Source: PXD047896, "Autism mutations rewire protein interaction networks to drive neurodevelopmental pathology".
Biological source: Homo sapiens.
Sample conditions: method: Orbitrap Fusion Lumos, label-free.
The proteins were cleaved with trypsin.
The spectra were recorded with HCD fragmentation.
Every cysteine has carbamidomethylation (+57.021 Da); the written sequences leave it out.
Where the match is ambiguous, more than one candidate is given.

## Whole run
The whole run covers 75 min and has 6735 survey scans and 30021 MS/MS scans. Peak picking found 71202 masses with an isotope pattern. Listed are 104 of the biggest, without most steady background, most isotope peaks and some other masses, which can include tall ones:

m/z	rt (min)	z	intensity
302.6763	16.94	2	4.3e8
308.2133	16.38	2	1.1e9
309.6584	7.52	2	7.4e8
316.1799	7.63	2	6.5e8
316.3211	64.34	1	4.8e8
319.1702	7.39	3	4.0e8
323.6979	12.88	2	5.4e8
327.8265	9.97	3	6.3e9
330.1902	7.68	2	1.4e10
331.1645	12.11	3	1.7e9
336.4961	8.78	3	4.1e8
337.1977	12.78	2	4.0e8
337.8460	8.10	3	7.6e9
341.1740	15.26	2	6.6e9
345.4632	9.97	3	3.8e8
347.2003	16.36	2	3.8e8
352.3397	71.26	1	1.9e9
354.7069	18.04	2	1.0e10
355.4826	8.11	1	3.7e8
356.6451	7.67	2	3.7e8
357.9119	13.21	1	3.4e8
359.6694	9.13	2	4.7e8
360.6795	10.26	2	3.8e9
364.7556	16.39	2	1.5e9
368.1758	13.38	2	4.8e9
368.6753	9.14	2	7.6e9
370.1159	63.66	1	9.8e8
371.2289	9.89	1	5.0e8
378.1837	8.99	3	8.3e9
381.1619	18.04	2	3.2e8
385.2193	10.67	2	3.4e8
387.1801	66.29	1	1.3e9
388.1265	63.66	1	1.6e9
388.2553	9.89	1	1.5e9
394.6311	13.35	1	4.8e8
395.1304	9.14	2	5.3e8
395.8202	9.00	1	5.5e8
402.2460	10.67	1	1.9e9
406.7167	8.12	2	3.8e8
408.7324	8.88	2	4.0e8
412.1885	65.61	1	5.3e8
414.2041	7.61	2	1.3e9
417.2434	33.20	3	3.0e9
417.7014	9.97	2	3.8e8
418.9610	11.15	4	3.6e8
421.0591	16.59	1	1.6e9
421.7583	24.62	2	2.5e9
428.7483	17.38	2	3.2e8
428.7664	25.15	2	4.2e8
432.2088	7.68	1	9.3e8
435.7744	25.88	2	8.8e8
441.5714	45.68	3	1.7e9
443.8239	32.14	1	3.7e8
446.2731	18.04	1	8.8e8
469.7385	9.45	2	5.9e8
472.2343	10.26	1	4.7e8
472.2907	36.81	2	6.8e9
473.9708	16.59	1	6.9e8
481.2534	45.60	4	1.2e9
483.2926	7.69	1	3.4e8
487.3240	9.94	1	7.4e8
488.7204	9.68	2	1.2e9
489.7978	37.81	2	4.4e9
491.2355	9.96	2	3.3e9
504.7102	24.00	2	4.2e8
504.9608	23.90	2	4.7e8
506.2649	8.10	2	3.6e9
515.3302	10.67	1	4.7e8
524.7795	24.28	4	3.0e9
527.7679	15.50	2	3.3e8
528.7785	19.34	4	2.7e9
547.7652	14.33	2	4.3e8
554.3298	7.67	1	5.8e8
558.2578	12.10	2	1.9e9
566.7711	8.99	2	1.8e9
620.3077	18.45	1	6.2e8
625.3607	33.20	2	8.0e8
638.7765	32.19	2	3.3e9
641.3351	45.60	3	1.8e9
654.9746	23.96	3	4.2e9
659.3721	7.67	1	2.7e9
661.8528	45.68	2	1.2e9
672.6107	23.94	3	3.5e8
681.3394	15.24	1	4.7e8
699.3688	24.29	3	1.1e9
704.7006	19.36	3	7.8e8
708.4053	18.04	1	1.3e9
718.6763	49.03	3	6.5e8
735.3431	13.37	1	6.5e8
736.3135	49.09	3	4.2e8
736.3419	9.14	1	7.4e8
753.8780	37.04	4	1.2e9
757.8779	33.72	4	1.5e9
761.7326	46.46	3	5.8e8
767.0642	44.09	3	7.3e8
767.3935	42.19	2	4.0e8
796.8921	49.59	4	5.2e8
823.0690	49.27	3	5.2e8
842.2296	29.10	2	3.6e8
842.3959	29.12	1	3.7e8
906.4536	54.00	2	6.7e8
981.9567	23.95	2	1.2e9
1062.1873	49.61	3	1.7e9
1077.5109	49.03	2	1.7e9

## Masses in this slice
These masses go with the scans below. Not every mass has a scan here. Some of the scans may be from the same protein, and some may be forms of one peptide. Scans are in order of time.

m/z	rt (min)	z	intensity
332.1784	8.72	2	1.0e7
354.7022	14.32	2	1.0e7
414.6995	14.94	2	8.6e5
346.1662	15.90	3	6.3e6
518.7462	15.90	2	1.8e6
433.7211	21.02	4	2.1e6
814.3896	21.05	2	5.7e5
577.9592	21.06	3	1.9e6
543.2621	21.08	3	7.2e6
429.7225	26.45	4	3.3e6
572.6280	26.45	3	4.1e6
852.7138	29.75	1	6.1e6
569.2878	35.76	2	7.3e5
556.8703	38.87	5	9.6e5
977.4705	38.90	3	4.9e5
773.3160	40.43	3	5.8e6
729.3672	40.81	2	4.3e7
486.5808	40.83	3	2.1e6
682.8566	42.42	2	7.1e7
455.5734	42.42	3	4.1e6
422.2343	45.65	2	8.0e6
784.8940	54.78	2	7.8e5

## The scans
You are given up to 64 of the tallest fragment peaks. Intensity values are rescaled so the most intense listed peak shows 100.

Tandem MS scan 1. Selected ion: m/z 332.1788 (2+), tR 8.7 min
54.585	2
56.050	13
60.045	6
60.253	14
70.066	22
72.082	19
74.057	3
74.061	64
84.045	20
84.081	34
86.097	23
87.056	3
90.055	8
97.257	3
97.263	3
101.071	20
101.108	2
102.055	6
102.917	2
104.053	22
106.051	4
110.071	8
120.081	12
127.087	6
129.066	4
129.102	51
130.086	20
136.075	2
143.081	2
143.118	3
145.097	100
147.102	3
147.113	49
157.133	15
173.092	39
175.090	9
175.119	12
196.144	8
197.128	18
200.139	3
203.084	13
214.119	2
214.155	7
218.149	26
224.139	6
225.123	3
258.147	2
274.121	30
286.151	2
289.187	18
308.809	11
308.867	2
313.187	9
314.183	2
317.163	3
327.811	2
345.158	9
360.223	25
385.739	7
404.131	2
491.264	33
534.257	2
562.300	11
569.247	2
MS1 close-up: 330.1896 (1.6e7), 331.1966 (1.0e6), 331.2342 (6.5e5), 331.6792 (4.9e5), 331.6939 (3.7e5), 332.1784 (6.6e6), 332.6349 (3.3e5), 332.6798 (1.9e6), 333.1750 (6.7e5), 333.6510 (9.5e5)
Call: TAMAAAK
Certainty: confident
Peak assignments:
54.585	2	n/a
56.050	13	n/a
60.045	6	n/a
60.253	14	n/a
70.066	22	n/a
72.082	19	n/a
74.057	3	n/a
74.061	64	a1
84.045	20	n/a
84.081	34	imm K-NH3
86.097	23	n/a
87.056	3	n/a
90.055	8	n/a
97.257	3	n/a
97.263	3	n/a
101.071	20	n/a
101.108	2	imm K
102.055	6	n/a
102.917	2	n/a
104.053	22	imm M
106.051	4	n/a
110.071	8	n/a
120.081	12	n/a
127.087	6	n/a
129.066	4	n/a
129.102	51	y1-H2O
130.086	20	y1-NH3
136.075	2	n/a
143.081	2	internal-AA
143.118	3	n/a
145.097	100	a2
147.102	3	n/a
147.113	49	y1
157.133	15	n/a
173.092	39	b2
175.090	9	internal-AM-CO
175.119	12	n/a
196.144	8	n/a
197.128	18	n/a
200.139	3	y2-H2O
203.084	13	internal-AM
214.119	2	internal-AAA
214.155	7	n/a
218.149	26	y2
224.139	6	n/a
225.123	3	n/a
258.147	2	n/a
274.121	30	internal-AMA
286.151	2	n/a
289.187	18	y3
308.809	11	n/a
308.867	2	n/a
313.187	9	n/a
314.183	2	n/a
317.163	3	n/a
327.811	2	n/a
345.158	9	internal-AMAA
360.223	25	y4
385.739	7	n/a
404.131	2	n/a
491.264	33	y5
534.257	2	n/a
562.300	11	y6
569.247	2	n/a

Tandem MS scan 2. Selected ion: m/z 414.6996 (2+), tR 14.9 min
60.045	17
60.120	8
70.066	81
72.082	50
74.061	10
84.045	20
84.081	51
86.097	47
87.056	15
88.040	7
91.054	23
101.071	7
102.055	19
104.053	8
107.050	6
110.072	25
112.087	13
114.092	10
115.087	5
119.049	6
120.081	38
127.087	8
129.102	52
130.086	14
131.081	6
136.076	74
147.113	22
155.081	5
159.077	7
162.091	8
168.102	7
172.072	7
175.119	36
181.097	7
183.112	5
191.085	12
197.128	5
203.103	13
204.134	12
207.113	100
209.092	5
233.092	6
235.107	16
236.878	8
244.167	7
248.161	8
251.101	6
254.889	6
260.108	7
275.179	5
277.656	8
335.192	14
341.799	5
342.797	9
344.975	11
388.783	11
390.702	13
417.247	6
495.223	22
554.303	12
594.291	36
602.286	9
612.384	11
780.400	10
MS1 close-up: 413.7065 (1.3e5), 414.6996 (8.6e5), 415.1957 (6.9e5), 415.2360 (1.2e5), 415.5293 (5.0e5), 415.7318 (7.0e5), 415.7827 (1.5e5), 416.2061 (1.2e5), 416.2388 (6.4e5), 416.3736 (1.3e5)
Call: SFVCSTK
Certainty: confident
Peak assignments:
60.045	17	a1
60.120	8	n/a
70.066	81	n/a
72.082	50	imm V
74.061	10	imm T
84.045	20	n/a
84.081	51	imm K-NH3
86.097	47	n/a
87.056	15	n/a
88.040	7	n/a
91.054	23	n/a
101.071	7	n/a
102.055	19	n/a
104.053	8	n/a
107.050	6	n/a
110.072	25	n/a
112.087	13	n/a
114.092	10	n/a
115.087	5	n/a
119.049	6	n/a
120.081	38	imm F
127.087	8	n/a
129.102	52	y1-H2O
130.086	14	y1-NH3
131.081	6	n/a
136.076	74	n/a
147.113	22	y1
155.081	5	n/a
159.077	7	n/a
162.091	8	n/a
168.102	7	n/a
172.072	7	n/a
175.119	36	n/a
181.097	7	n/a
183.112	5	n/a
191.085	12	n/a
197.128	5	n/a
203.103	13	n/a
204.134	12	n/a
207.113	100	a2
209.092	5	n/a
233.092	6	n/a
235.107	16	b2
236.878	8	n/a
244.167	7	n/a
248.161	8	y2
251.101	6	n/a
254.889	6	n/a
260.108	7	n/a
275.179	5	n/a
277.656	8	n/a
335.192	14	y3
341.799	5	n/a
342.797	9	n/a
344.975	11	n/a
388.783	11	n/a
390.702	13	n/a
417.247	6	n/a
495.223	22	y4
554.303	12	n/a
594.291	36	y5
602.286	9	n/a
612.384	11	n/a
780.400	10	n/a

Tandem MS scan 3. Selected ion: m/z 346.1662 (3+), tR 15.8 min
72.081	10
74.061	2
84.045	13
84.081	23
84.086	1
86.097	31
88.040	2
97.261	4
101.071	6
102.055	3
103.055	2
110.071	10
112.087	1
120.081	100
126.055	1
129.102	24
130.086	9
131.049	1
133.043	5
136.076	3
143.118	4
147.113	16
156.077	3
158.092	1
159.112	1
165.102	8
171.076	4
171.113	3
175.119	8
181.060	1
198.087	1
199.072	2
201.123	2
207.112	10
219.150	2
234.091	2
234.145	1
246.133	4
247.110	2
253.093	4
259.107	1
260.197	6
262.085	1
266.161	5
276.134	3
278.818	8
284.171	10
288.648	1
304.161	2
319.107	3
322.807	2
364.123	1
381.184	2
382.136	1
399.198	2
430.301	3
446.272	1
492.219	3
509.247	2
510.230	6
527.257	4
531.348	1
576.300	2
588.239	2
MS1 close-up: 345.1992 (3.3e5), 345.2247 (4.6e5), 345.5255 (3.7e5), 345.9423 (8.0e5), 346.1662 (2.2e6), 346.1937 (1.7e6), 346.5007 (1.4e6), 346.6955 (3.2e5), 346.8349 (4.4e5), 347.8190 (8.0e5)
Call: FQSFQDHK
Certainty: confident
Peak assignments:
72.081	10	n/a
74.061	2	y1++
84.045	13	imm Q-NH3
84.081	23	imm K-NH3
84.086	1	n/a
86.097	31	n/a
88.040	2	imm D
97.261	4	n/a
101.071	6	imm Q
102.055	3	n/a
103.055	2	n/a
110.071	10	imm H
112.087	1	n/a
120.081	100	imm F
126.055	1	n/a
129.102	24	y1-H2O
130.086	9	y1-NH3
131.049	1	n/a
133.043	5	n/a
136.076	3	n/a
143.118	4	n/a
147.113	16	y1
156.077	3	n/a
158.092	1	n/a
159.112	1	n/a
165.102	8	n/a
171.076	4	n/a
171.113	3	n/a
175.119	8	n/a
181.060	1	n/a
198.087	1	n/a
199.072	2	n/a
201.123	2	n/a
207.112	10	n/a
219.150	2	n/a
234.091	2	n/a
234.145	1	n/a
246.133	4	n/a
247.110	2	n/a
253.093	4	internal-DH
259.107	1	b2-NH3
260.197	6	n/a
262.085	1	n/a
266.161	5	y2-H2O
276.134	3	b2
278.818	8	n/a
284.171	10	y2
288.648	1	n/a
304.161	2	n/a
319.107	3	n/a
322.807	2	n/a
364.123	1	n/a
381.184	2	y6++
382.136	1	n/a
399.198	2	y3
430.301	3	n/a
446.272	1	n/a
492.219	3	b4-H2O
509.247	2	y4-H2O
510.230	6	b4
527.257	4	y4
531.348	1	n/a
576.300	2	n/a
588.239	2	n/a

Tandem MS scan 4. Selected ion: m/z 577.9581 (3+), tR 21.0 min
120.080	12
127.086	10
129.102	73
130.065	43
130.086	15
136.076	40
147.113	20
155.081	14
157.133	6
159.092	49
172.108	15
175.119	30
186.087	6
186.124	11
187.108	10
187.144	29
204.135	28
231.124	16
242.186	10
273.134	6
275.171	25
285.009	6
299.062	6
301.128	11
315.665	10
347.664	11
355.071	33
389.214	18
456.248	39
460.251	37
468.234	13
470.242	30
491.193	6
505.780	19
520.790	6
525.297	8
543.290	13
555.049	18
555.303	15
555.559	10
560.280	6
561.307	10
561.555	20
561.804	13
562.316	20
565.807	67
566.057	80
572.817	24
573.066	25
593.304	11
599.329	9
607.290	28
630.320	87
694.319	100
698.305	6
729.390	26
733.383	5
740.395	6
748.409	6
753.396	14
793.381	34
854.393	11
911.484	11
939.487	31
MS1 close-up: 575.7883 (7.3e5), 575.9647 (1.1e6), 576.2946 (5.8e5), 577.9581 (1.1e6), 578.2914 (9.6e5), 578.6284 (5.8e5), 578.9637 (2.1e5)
Call: LKHYGPGWVSM(+15.99)ANAGK
Certainty: confident
Peak assignments:
120.080	12	n/a
127.086	10	n/a
129.102	73	y1-H2O
130.065	43	n/a
130.086	15	y1-NH3
136.076	40	imm Y
147.113	20	y1
155.081	14	n/a
157.133	6	n/a
159.092	49	imm W
172.108	15	n/a
175.119	30	n/a
186.087	6	n/a
186.124	11	y2-H2O
187.108	10	y2-NH3
187.144	29	n/a
204.135	28	y2
231.124	16	n/a
242.186	10	b2
273.134	6	n/a
275.171	25	y3
285.009	6	n/a
299.062	6	n/a
301.128	11	n/a
315.665	10	y7-CH4SO++
347.664	11	y7++
355.071	33	n/a
389.214	18	y4
456.248	39	n/a
460.251	37	y5
468.234	13	n/a
470.242	30	b8++
491.193	6	n/a
505.780	19	n/a
520.790	6	n/a
525.297	8	n/a
543.290	13	y6-CH4SO
555.049	18	n/a
555.303	15	n/a
555.559	10	n/a
560.280	6	n/a
561.307	10	n/a
561.555	20	n/a
561.804	13	n/a
562.316	20	n/a
565.807	67	n/a
566.057	80	n/a
572.817	24	n/a
573.066	25	n/a
593.304	11	n/a
599.329	9	b5
607.290	28	y6
630.320	87	y7-CH4SO
694.319	100	y7
698.305	6	n/a
729.390	26	y8-CH4SO
733.383	5	n/a
740.395	6	n/a
748.409	6	n/a
753.396	14	b7
793.381	34	y8
854.393	11	n/a
911.484	11	a8
939.487	31	b8

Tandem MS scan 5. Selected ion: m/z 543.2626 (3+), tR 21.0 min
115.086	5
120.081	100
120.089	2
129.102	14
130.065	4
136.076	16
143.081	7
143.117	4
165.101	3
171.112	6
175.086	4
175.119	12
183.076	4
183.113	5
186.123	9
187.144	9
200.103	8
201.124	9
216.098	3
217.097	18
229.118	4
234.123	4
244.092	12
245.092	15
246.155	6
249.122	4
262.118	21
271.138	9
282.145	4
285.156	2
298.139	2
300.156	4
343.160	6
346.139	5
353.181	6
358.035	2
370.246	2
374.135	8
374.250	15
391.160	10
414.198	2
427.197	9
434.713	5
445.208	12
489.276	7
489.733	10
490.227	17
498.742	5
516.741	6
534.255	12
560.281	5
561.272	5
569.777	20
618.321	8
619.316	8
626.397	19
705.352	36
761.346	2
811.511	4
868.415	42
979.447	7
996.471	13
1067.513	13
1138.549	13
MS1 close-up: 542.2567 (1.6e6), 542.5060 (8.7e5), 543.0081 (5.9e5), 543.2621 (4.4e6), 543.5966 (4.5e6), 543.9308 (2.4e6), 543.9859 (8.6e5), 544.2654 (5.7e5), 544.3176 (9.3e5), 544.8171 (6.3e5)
Call: FNEVAAQYSEDKAR
Certainty: confident
Peak assignments:
115.086	5	internal-AA-CO
120.081	100	imm F
120.089	2	n/a
129.102	14	n/a
130.065	4	n/a
136.076	16	imm Y
143.081	7	internal-AA
143.117	4	internal-VA-CO
165.101	3	n/a
171.112	6	internal-VA
175.086	4	n/a
175.119	12	y1
183.076	4	n/a
183.113	5	n/a
186.123	9	n/a
187.144	9	n/a
200.103	8	internal-AQ
201.124	9	internal-EV-CO
216.098	3	internal-NE-CO
217.097	18	n/a
229.118	4	internal-EV
234.123	4	a2
244.092	12	internal-NE
245.092	15	b2-NH3
246.155	6	y2
249.122	4	n/a
262.118	21	b2
271.138	9	internal-AAQ
282.145	4	internal-EVA-H2O
285.156	2	n/a
298.139	2	n/a
300.156	4	internal-EVA
343.160	6	internal-NEV
346.139	5	n/a
353.181	6	y6++
358.035	2	n/a
370.246	2	n/a
374.135	8	b3-NH3
374.250	15	y3
391.160	10	b3
414.198	2	internal-NEVA
427.197	9	n/a
434.713	5	y7++
445.208	12	n/a
489.276	7	y4
489.733	10	y8-H2O++
490.227	17	b4
498.742	5	y8++
516.741	6	n/a
534.255	12	y9++
560.281	5	n/a
561.272	5	b5
569.777	20	y10++
618.321	8	y5
619.316	8	y11++
626.397	19	n/a
705.352	36	y6
761.346	2	n/a
811.511	4	n/a
868.415	42	y7
979.447	7	y8-NH3
996.471	13	y8
1067.513	13	y9
1138.549	13	y10

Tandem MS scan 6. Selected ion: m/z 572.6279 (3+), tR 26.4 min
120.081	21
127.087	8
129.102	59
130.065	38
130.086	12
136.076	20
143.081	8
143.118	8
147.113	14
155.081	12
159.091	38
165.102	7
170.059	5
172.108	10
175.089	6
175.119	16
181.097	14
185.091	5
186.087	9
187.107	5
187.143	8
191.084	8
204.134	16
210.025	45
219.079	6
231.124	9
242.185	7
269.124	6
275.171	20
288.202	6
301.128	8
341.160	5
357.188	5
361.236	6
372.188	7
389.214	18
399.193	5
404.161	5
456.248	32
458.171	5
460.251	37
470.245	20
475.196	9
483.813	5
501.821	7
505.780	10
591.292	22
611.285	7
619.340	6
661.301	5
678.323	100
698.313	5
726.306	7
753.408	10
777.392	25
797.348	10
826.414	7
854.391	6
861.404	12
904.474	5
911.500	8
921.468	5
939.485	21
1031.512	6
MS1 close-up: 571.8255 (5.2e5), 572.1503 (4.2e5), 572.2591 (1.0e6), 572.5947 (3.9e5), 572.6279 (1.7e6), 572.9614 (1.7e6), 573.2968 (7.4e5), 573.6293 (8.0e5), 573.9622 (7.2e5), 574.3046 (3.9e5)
Against scan 4, this peptide measures about 15.99 Da lighter. Shared peaks include scan 4's b7, b8, b8++, y1, y2, y3, y4 and y5. Moved by the same mass: scan 4's y6 to 591.292, y7 to 678.323, y8 to 777.392.
Call: LKHYGPGWVSMANAGK
Certainty: confident
Peak assignments:
120.081	21	n/a
127.087	8	internal-GP-CO
129.102	59	y1-H2O
130.065	38	n/a
130.086	12	y1-NH3
136.076	20	imm Y
143.081	8	n/a
143.118	8	n/a
147.113	14	y1
155.081	12	internal-GP
159.091	38	imm W
165.102	7	n/a
170.059	5	n/a
172.108	10	n/a
175.089	6	n/a
175.119	16	n/a
181.097	14	n/a
185.091	5	n/a
186.087	9	internal-AN
187.107	5	y2-NH3
187.143	8	n/a
191.084	8	internal-SM-CO
204.134	16	y2
210.025	45	n/a
219.079	6	internal-SM
231.124	9	n/a
242.185	7	b2
269.124	6	n/a
275.171	20	y3
288.202	6	n/a
301.128	8	internal-HY
341.160	5	internal-PGW
357.188	5	n/a
361.236	6	b3-H2O
372.188	7	y4-NH3
389.214	18	y4
399.193	5	n/a
404.161	5	internal-SMAN
456.248	32	n/a
458.171	5	n/a
460.251	37	y5
470.245	20	b8++
475.196	9	n/a
483.813	5	n/a
501.821	7	n/a
505.780	10	n/a
591.292	22	y6
611.285	7	n/a
619.340	6	n/a
661.301	5	y7-NH3
678.323	100	y7
698.313	5	n/a
726.306	7	n/a
753.408	10	b7
777.392	25	y8
797.348	10	n/a
826.414	7	n/a
854.391	6	n/a
861.404	12	n/a
904.474	5	n/a
911.500	8	n/a
921.468	5	b8-H2O
939.485	21	b8
1031.512	6	n/a

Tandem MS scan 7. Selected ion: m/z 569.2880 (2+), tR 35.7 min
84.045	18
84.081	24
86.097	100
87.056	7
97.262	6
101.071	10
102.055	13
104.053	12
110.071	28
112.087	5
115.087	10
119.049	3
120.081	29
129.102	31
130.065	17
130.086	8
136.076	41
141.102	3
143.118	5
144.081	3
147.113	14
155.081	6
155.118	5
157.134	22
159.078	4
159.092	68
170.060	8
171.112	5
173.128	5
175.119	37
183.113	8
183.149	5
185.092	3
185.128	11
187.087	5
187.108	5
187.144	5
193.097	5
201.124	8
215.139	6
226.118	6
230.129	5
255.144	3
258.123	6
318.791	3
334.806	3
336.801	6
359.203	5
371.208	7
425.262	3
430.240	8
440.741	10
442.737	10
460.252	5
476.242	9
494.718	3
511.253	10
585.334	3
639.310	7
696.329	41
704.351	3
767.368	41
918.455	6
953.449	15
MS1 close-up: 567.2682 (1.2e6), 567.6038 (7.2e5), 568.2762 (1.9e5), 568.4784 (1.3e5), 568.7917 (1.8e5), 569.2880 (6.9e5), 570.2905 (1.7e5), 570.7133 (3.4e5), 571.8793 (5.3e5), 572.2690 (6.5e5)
Call: ALWAGYSVDR
Certainty: confident
Peak assignments:
84.045	18	n/a
84.081	24	n/a
86.097	100	imm L/I
87.056	7	n/a
97.262	6	n/a
101.071	10	n/a
102.055	13	n/a
104.053	12	n/a
110.071	28	n/a
112.087	5	imm R-NH3
115.087	10	n/a
119.049	3	n/a
120.081	29	n/a
129.102	31	n/a
130.065	17	n/a
130.086	8	n/a
136.076	41	imm Y
141.102	3	n/a
143.118	5	n/a
144.081	3	n/a
147.113	14	n/a
155.081	6	n/a
155.118	5	n/a
157.134	22	a2
159.078	4	n/a
159.092	68	imm W
170.060	8	n/a
171.112	5	n/a
173.128	5	n/a
175.119	37	y1
183.113	8	n/a
183.149	5	n/a
185.092	3	n/a
185.128	11	b2
187.087	5	n/a
187.108	5	internal-SV
187.144	5	n/a
193.097	5	n/a
201.124	8	n/a
215.139	6	n/a
226.118	6	n/a
230.129	5	internal-WA-CO
255.144	3	n/a
258.123	6	internal-WA
318.791	3	n/a
334.806	3	n/a
336.801	6	n/a
359.203	5	n/a
371.208	7	b3
425.262	3	n/a
430.240	8	n/a
440.741	10	n/a
442.737	10	n/a
460.252	5	n/a
476.242	9	y4
494.718	3	n/a
511.253	10	n/a
585.334	3	n/a
639.310	7	y5
696.329	41	y6
704.351	3	n/a
767.368	41	y7
918.455	6	n/a
953.449	15	y8

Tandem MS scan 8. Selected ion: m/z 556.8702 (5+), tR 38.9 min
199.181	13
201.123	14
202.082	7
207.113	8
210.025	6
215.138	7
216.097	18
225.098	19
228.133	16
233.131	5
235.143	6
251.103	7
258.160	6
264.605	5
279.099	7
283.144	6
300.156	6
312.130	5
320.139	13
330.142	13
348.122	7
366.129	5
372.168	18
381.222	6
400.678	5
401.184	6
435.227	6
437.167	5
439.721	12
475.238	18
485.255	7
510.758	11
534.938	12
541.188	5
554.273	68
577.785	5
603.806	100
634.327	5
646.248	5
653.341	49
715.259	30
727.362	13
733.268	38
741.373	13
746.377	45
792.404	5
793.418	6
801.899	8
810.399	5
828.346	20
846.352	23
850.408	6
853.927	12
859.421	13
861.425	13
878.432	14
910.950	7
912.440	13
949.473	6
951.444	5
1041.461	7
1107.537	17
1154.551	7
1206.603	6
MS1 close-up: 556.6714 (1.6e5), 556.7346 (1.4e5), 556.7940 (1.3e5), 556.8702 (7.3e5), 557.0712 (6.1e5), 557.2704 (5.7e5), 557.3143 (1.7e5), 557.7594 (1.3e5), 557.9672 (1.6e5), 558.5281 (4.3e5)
Call: unassigned

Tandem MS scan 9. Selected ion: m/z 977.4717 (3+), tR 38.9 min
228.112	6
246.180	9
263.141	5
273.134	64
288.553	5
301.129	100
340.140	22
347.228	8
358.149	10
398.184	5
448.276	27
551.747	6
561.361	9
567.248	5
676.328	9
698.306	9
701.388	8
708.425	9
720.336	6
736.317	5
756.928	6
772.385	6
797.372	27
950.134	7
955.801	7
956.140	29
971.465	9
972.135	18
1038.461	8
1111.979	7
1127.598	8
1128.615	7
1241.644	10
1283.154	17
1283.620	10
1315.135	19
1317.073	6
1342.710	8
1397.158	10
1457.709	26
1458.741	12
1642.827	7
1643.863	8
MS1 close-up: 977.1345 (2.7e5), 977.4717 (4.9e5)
Call: HYGPGWVSM(+15.99)ANAGKDTNGSQFFITTVK as its M+1 isotope
Certainty: confident
Peak assignments:
228.112	6	n/a
246.180	9	y2
263.141	5	n/a
273.134	64	a2
288.553	5	n/a
301.129	100	b2
340.140	22	b3-H2O
347.228	8	y3
358.149	10	b3
398.184	5	internal-GPGW
448.276	27	y4
551.747	6	b10++
561.361	9	y5
567.248	5	n/a
676.328	9	n/a
698.306	9	b6
701.388	8	n/a
708.425	9	y6
720.336	6	n/a
736.317	5	n/a
756.928	6	n/a
772.385	6	n/a
797.372	27	b7
950.134	7	n/a
955.801	7	prec-CH4SO+++
956.140	29	prec-CH4SO+++ isotope
971.465	9	prec-NH3+++
972.135	18	n/a
1038.461	8	n/a
1111.979	7	n/a
1127.598	8	y10
1128.615	7	n/a
1241.644	10	y11
1283.154	17	n/a
1283.620	10	n/a
1315.135	19	y25++
1317.073	6	n/a
1342.710	8	y12
1397.158	10	n/a
1457.709	26	y13
1458.741	12	n/a
1642.827	7	y15
1643.863	8	n/a

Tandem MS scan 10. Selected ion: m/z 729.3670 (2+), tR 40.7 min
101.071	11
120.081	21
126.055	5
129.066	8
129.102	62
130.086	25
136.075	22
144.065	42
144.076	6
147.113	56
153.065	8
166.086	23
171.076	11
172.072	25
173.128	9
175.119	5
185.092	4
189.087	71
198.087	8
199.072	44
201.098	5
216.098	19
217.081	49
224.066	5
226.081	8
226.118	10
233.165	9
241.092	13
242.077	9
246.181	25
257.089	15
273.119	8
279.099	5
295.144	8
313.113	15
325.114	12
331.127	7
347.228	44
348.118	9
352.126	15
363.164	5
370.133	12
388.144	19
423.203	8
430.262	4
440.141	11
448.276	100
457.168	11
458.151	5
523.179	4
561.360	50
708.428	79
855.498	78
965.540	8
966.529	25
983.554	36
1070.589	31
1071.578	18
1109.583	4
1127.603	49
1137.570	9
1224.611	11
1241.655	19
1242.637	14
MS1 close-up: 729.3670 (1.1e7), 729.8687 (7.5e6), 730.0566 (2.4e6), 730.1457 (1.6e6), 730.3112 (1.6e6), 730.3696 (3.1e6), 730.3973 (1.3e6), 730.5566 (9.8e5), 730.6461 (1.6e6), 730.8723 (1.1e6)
Call: DTNGSQFFITTVK
Certainty: confident
Peak assignments:
101.071	11	imm Q
120.081	21	imm F
126.055	5	n/a
129.066	8	n/a
129.102	62	y1-H2O
130.086	25	y1-NH3
136.075	22	n/a
144.065	42	n/a
144.076	6	internal-NG-CO
147.113	56	y1
153.065	8	n/a
166.086	23	n/a
171.076	11	n/a
172.072	25	internal-NG
173.128	9	n/a
175.119	5	n/a
185.092	4	n/a
189.087	71	a2
198.087	8	internal-TN-H2O
199.072	44	b2-H2O
201.098	5	n/a
216.098	19	internal-TN
217.081	49	b2
224.066	5	n/a
226.081	8	n/a
226.118	10	n/a
233.165	9	n/a
241.092	13	n/a
242.077	9	n/a
246.181	25	y2
257.089	15	n/a
273.119	8	internal-TNG
279.099	5	n/a
295.144	8	internal-FF
313.113	15	b3-H2O
325.114	12	n/a
331.127	7	b3
347.228	44	y3
348.118	9	n/a
352.126	15	n/a
363.164	5	internal-SQF
370.133	12	b4-H2O
388.144	19	b4
423.203	8	internal-QFF
430.262	4	y4-H2O
440.141	11	n/a
448.276	100	y4
457.168	11	b5-H2O
458.151	5	b5-NH3
523.179	4	n/a
561.360	50	y5
708.428	79	y6
855.498	78	y7
965.540	8	y8-H2O
966.529	25	y8-NH3
983.554	36	y8
1070.589	31	y9
1071.578	18	n/a
1109.583	4	n/a
1127.603	49	y10
1137.570	9	n/a
1224.611	11	n/a
1241.655	19	y11
1242.637	14	n/a

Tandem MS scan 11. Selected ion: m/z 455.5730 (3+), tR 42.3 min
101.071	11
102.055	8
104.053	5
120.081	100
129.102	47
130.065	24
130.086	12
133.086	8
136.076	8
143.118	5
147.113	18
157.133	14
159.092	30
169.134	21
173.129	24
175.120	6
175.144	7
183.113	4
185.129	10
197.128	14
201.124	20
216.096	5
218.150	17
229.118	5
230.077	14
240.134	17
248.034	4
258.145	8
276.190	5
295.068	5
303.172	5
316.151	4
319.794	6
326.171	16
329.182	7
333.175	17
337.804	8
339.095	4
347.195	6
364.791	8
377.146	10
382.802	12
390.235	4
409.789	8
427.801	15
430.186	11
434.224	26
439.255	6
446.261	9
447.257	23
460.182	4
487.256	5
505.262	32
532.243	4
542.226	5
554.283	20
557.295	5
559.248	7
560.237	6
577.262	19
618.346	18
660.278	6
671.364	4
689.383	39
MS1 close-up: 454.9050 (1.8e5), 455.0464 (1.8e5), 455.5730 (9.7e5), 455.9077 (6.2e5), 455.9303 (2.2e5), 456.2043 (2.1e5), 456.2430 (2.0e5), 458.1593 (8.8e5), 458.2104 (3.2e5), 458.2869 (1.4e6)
Call: TVDNFVALATGEK
Certainty: confident
Peak assignments:
101.071	11	n/a
102.055	8	imm E
104.053	5	n/a
120.081	100	imm F
129.102	47	y1-H2O
130.065	24	n/a
130.086	12	y1-NH3
133.086	8	n/a
136.076	8	n/a
143.118	5	n/a
147.113	18	y1
157.133	14	internal-AL-CO
159.092	30	n/a
169.134	21	n/a
173.129	24	a2
175.120	6	n/a
175.144	7	n/a
183.113	4	b2-H2O
185.129	10	internal-AL
197.128	14	n/a
201.124	20	b2
216.096	5	n/a
218.150	17	n/a
229.118	5	n/a
230.077	14	internal-DN
240.134	17	n/a
248.034	4	n/a
258.145	8	y2-H2O
276.190	5	n/a
295.068	5	n/a
303.172	5	n/a
316.151	4	b3
319.794	6	n/a
326.171	16	n/a
329.182	7	n/a
333.175	17	y3
337.804	8	n/a
339.095	4	n/a
347.195	6	n/a
364.791	8	n/a
377.146	10	internal-DNF
382.802	12	n/a
390.235	4	n/a
409.789	8	n/a
427.801	15	n/a
430.186	11	n/a
434.224	26	y4
439.255	6	n/a
446.261	9	n/a
447.257	23	n/a
460.182	4	n/a
487.256	5	y5-H2O
505.262	32	y5
532.243	4	n/a
542.226	5	n/a
554.283	20	n/a
557.295	5	n/a
559.248	7	b5-H2O
560.237	6	b5-NH3
577.262	19	b5
618.346	18	y6
660.278	6	n/a
671.364	4	n/a
689.383	39	y7

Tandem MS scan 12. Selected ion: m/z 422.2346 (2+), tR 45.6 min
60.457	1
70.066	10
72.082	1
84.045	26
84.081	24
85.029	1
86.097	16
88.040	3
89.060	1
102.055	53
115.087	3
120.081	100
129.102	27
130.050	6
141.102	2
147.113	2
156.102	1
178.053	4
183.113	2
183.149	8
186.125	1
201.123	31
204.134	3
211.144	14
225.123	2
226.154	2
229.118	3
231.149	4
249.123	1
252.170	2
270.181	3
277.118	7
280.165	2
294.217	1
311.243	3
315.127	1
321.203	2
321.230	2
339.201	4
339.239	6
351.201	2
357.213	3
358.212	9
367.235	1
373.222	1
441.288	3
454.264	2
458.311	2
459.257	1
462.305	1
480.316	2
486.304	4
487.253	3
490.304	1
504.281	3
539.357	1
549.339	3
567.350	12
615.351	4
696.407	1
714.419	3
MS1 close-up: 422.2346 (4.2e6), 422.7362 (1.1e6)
Call: EVKENPK
Certainty: probable
Peak assignments:
60.457	1	n/a
70.066	10	imm P
72.082	1	imm V
84.045	26	imm E-H2O
84.081	24	imm K-NH3
85.029	1	n/a
86.097	16	n/a
88.040	3	n/a
89.060	1	n/a
102.055	53	a1
115.087	3	n/a
120.081	100	n/a
129.102	27	y1-H2O
130.050	6	n/a
141.102	2	n/a
147.113	2	y1
156.102	1	n/a
178.053	4	n/a
183.113	2	n/a
183.149	8	n/a
186.125	1	n/a
201.123	31	a2
204.134	3	n/a
211.144	14	n/a
225.123	2	n/a
226.154	2	y2-H2O
229.118	3	b2
231.149	4	n/a
249.123	1	n/a
252.170	2	n/a
270.181	3	n/a
277.118	7	n/a
280.165	2	n/a
294.217	1	n/a
311.243	3	n/a
315.127	1	n/a
321.203	2	n/a
321.230	2	n/a
339.201	4	b3-H2O
339.239	6	n/a
351.201	2	n/a
357.213	3	b3
358.212	9	y3
367.235	1	n/a
373.222	1	n/a
441.288	3	n/a
454.264	2	n/a
458.311	2	n/a
459.257	1	n/a
462.305	1	n/a
480.316	2	n/a
486.304	4	n/a
487.253	3	y4
490.304	1	n/a
504.281	3	n/a
539.357	1	n/a
549.339	3	n/a
567.350	12	n/a
615.351	4	y5
696.407	1	y6-H2O
714.419	3	y6

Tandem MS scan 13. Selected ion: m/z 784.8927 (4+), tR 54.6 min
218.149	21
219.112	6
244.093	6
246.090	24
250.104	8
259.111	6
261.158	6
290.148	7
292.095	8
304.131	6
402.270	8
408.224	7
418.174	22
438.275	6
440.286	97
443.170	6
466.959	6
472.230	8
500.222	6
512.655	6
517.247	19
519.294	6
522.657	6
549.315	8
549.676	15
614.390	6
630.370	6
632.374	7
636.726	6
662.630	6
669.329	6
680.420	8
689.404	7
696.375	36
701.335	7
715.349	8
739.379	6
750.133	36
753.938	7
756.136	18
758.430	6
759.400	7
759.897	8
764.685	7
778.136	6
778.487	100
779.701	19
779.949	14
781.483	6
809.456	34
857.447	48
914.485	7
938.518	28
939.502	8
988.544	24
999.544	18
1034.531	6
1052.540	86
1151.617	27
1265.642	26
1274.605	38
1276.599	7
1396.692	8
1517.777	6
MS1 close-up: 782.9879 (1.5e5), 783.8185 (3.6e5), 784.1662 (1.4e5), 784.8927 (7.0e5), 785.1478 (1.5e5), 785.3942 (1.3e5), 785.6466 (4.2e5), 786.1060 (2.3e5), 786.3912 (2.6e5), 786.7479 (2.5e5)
Call: GSM(+15.99)VGPFQEAAFALPVSGMDKPVFTDPPVK as its M+1 isotope
Certainty: unlikely
Peak assignments:
218.149	21	n/a
219.112	6	n/a
244.093	6	n/a
246.090	24	n/a
250.104	8	n/a
259.111	6	n/a
261.158	6	n/a
290.148	7	n/a
292.095	8	b3
304.131	6	n/a
402.270	8	n/a
408.224	7	n/a
418.174	22	n/a
438.275	6	n/a
440.286	97	y4
443.170	6	n/a
466.959	6	n/a
472.230	8	n/a
500.222	6	n/a
512.655	6	n/a
517.247	19	n/a
519.294	6	n/a
522.657	6	n/a
549.315	8	n/a
549.676	15	n/a
614.390	6	n/a
630.370	6	n/a
632.374	7	n/a
636.726	6	n/a
662.630	6	n/a
669.329	6	n/a
680.420	8	n/a
689.404	7	n/a
696.375	36	n/a
701.335	7	n/a
715.349	8	n/a
739.379	6	n/a
750.133	36	n/a
753.938	7	n/a
756.136	18	n/a
758.430	6	n/a
759.400	7	y14++
759.897	8	y14++ isotope
764.685	7	n/a
778.136	6	n/a
778.487	100	n/a
779.701	19	n/a
779.949	14	n/a
781.483	6	n/a
809.456	34	n/a
857.447	48	y16++
914.485	7	n/a
938.518	28	n/a
939.502	8	n/a
988.544	24	n/a
999.544	18	y9
1034.531	6	n/a
1052.540	86	n/a
1151.617	27	n/a
1265.642	26	n/a
1274.605	38	n/a
1276.599	7	n/a
1396.692	8	n/a
1517.777	6	y14

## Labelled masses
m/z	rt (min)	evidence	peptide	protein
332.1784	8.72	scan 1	TAMAAAK	RPL24
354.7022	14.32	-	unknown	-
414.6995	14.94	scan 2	SFVCSTK	CDC45
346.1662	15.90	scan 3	FQSFQDHK	FRG1
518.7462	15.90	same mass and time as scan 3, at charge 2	FQSFQDHK	FRG1
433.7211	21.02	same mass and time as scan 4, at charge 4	LKHYGPGWVSM(+15.99)ANAGK	PPIB
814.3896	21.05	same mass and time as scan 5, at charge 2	FNEVAAQYSEDKAR	PIN4
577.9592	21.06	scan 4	LKHYGPGWVSM(+15.99)ANAGK	PPIB
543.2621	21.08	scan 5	FNEVAAQYSEDKAR	PIN4
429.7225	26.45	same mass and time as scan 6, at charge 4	LKHYGPGWVSMANAGK	PPIB
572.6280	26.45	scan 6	LKHYGPGWVSMANAGK	PPIB
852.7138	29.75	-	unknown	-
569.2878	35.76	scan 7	ALWAGYSVDR	CAD
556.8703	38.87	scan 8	unknown	-
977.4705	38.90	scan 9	HYGPGWVSM(+15.99)ANAGKDTNGSQFFITTVK as its M+1 isotope	PPIB
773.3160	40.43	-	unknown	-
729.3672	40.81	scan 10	DTNGSQFFITTVK	PPIB
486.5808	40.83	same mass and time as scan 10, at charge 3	DTNGSQFFITTVK	PPIB
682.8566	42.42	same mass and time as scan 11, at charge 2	TVDNFVALATGEK	PPIB
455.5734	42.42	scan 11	TVDNFVALATGEK	PPIB
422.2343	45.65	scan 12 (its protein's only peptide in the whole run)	EVKENPK	PCDHB4 (rests on one peptide)
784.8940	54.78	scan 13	GSM(+15.99)VGPFQEAAFALPVSGMDKPVFTDPPVK as its M+1 isotope (only a guess)	PIN4, if the peptide is right

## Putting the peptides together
- Scans 4, 6, 9, 10 and 11: 4 peptides of Peptidyl-prolyl cis-trans isomerase B (PPIB, P23284). These scans cover residues 72-84 and 130-158 of its 216 residues.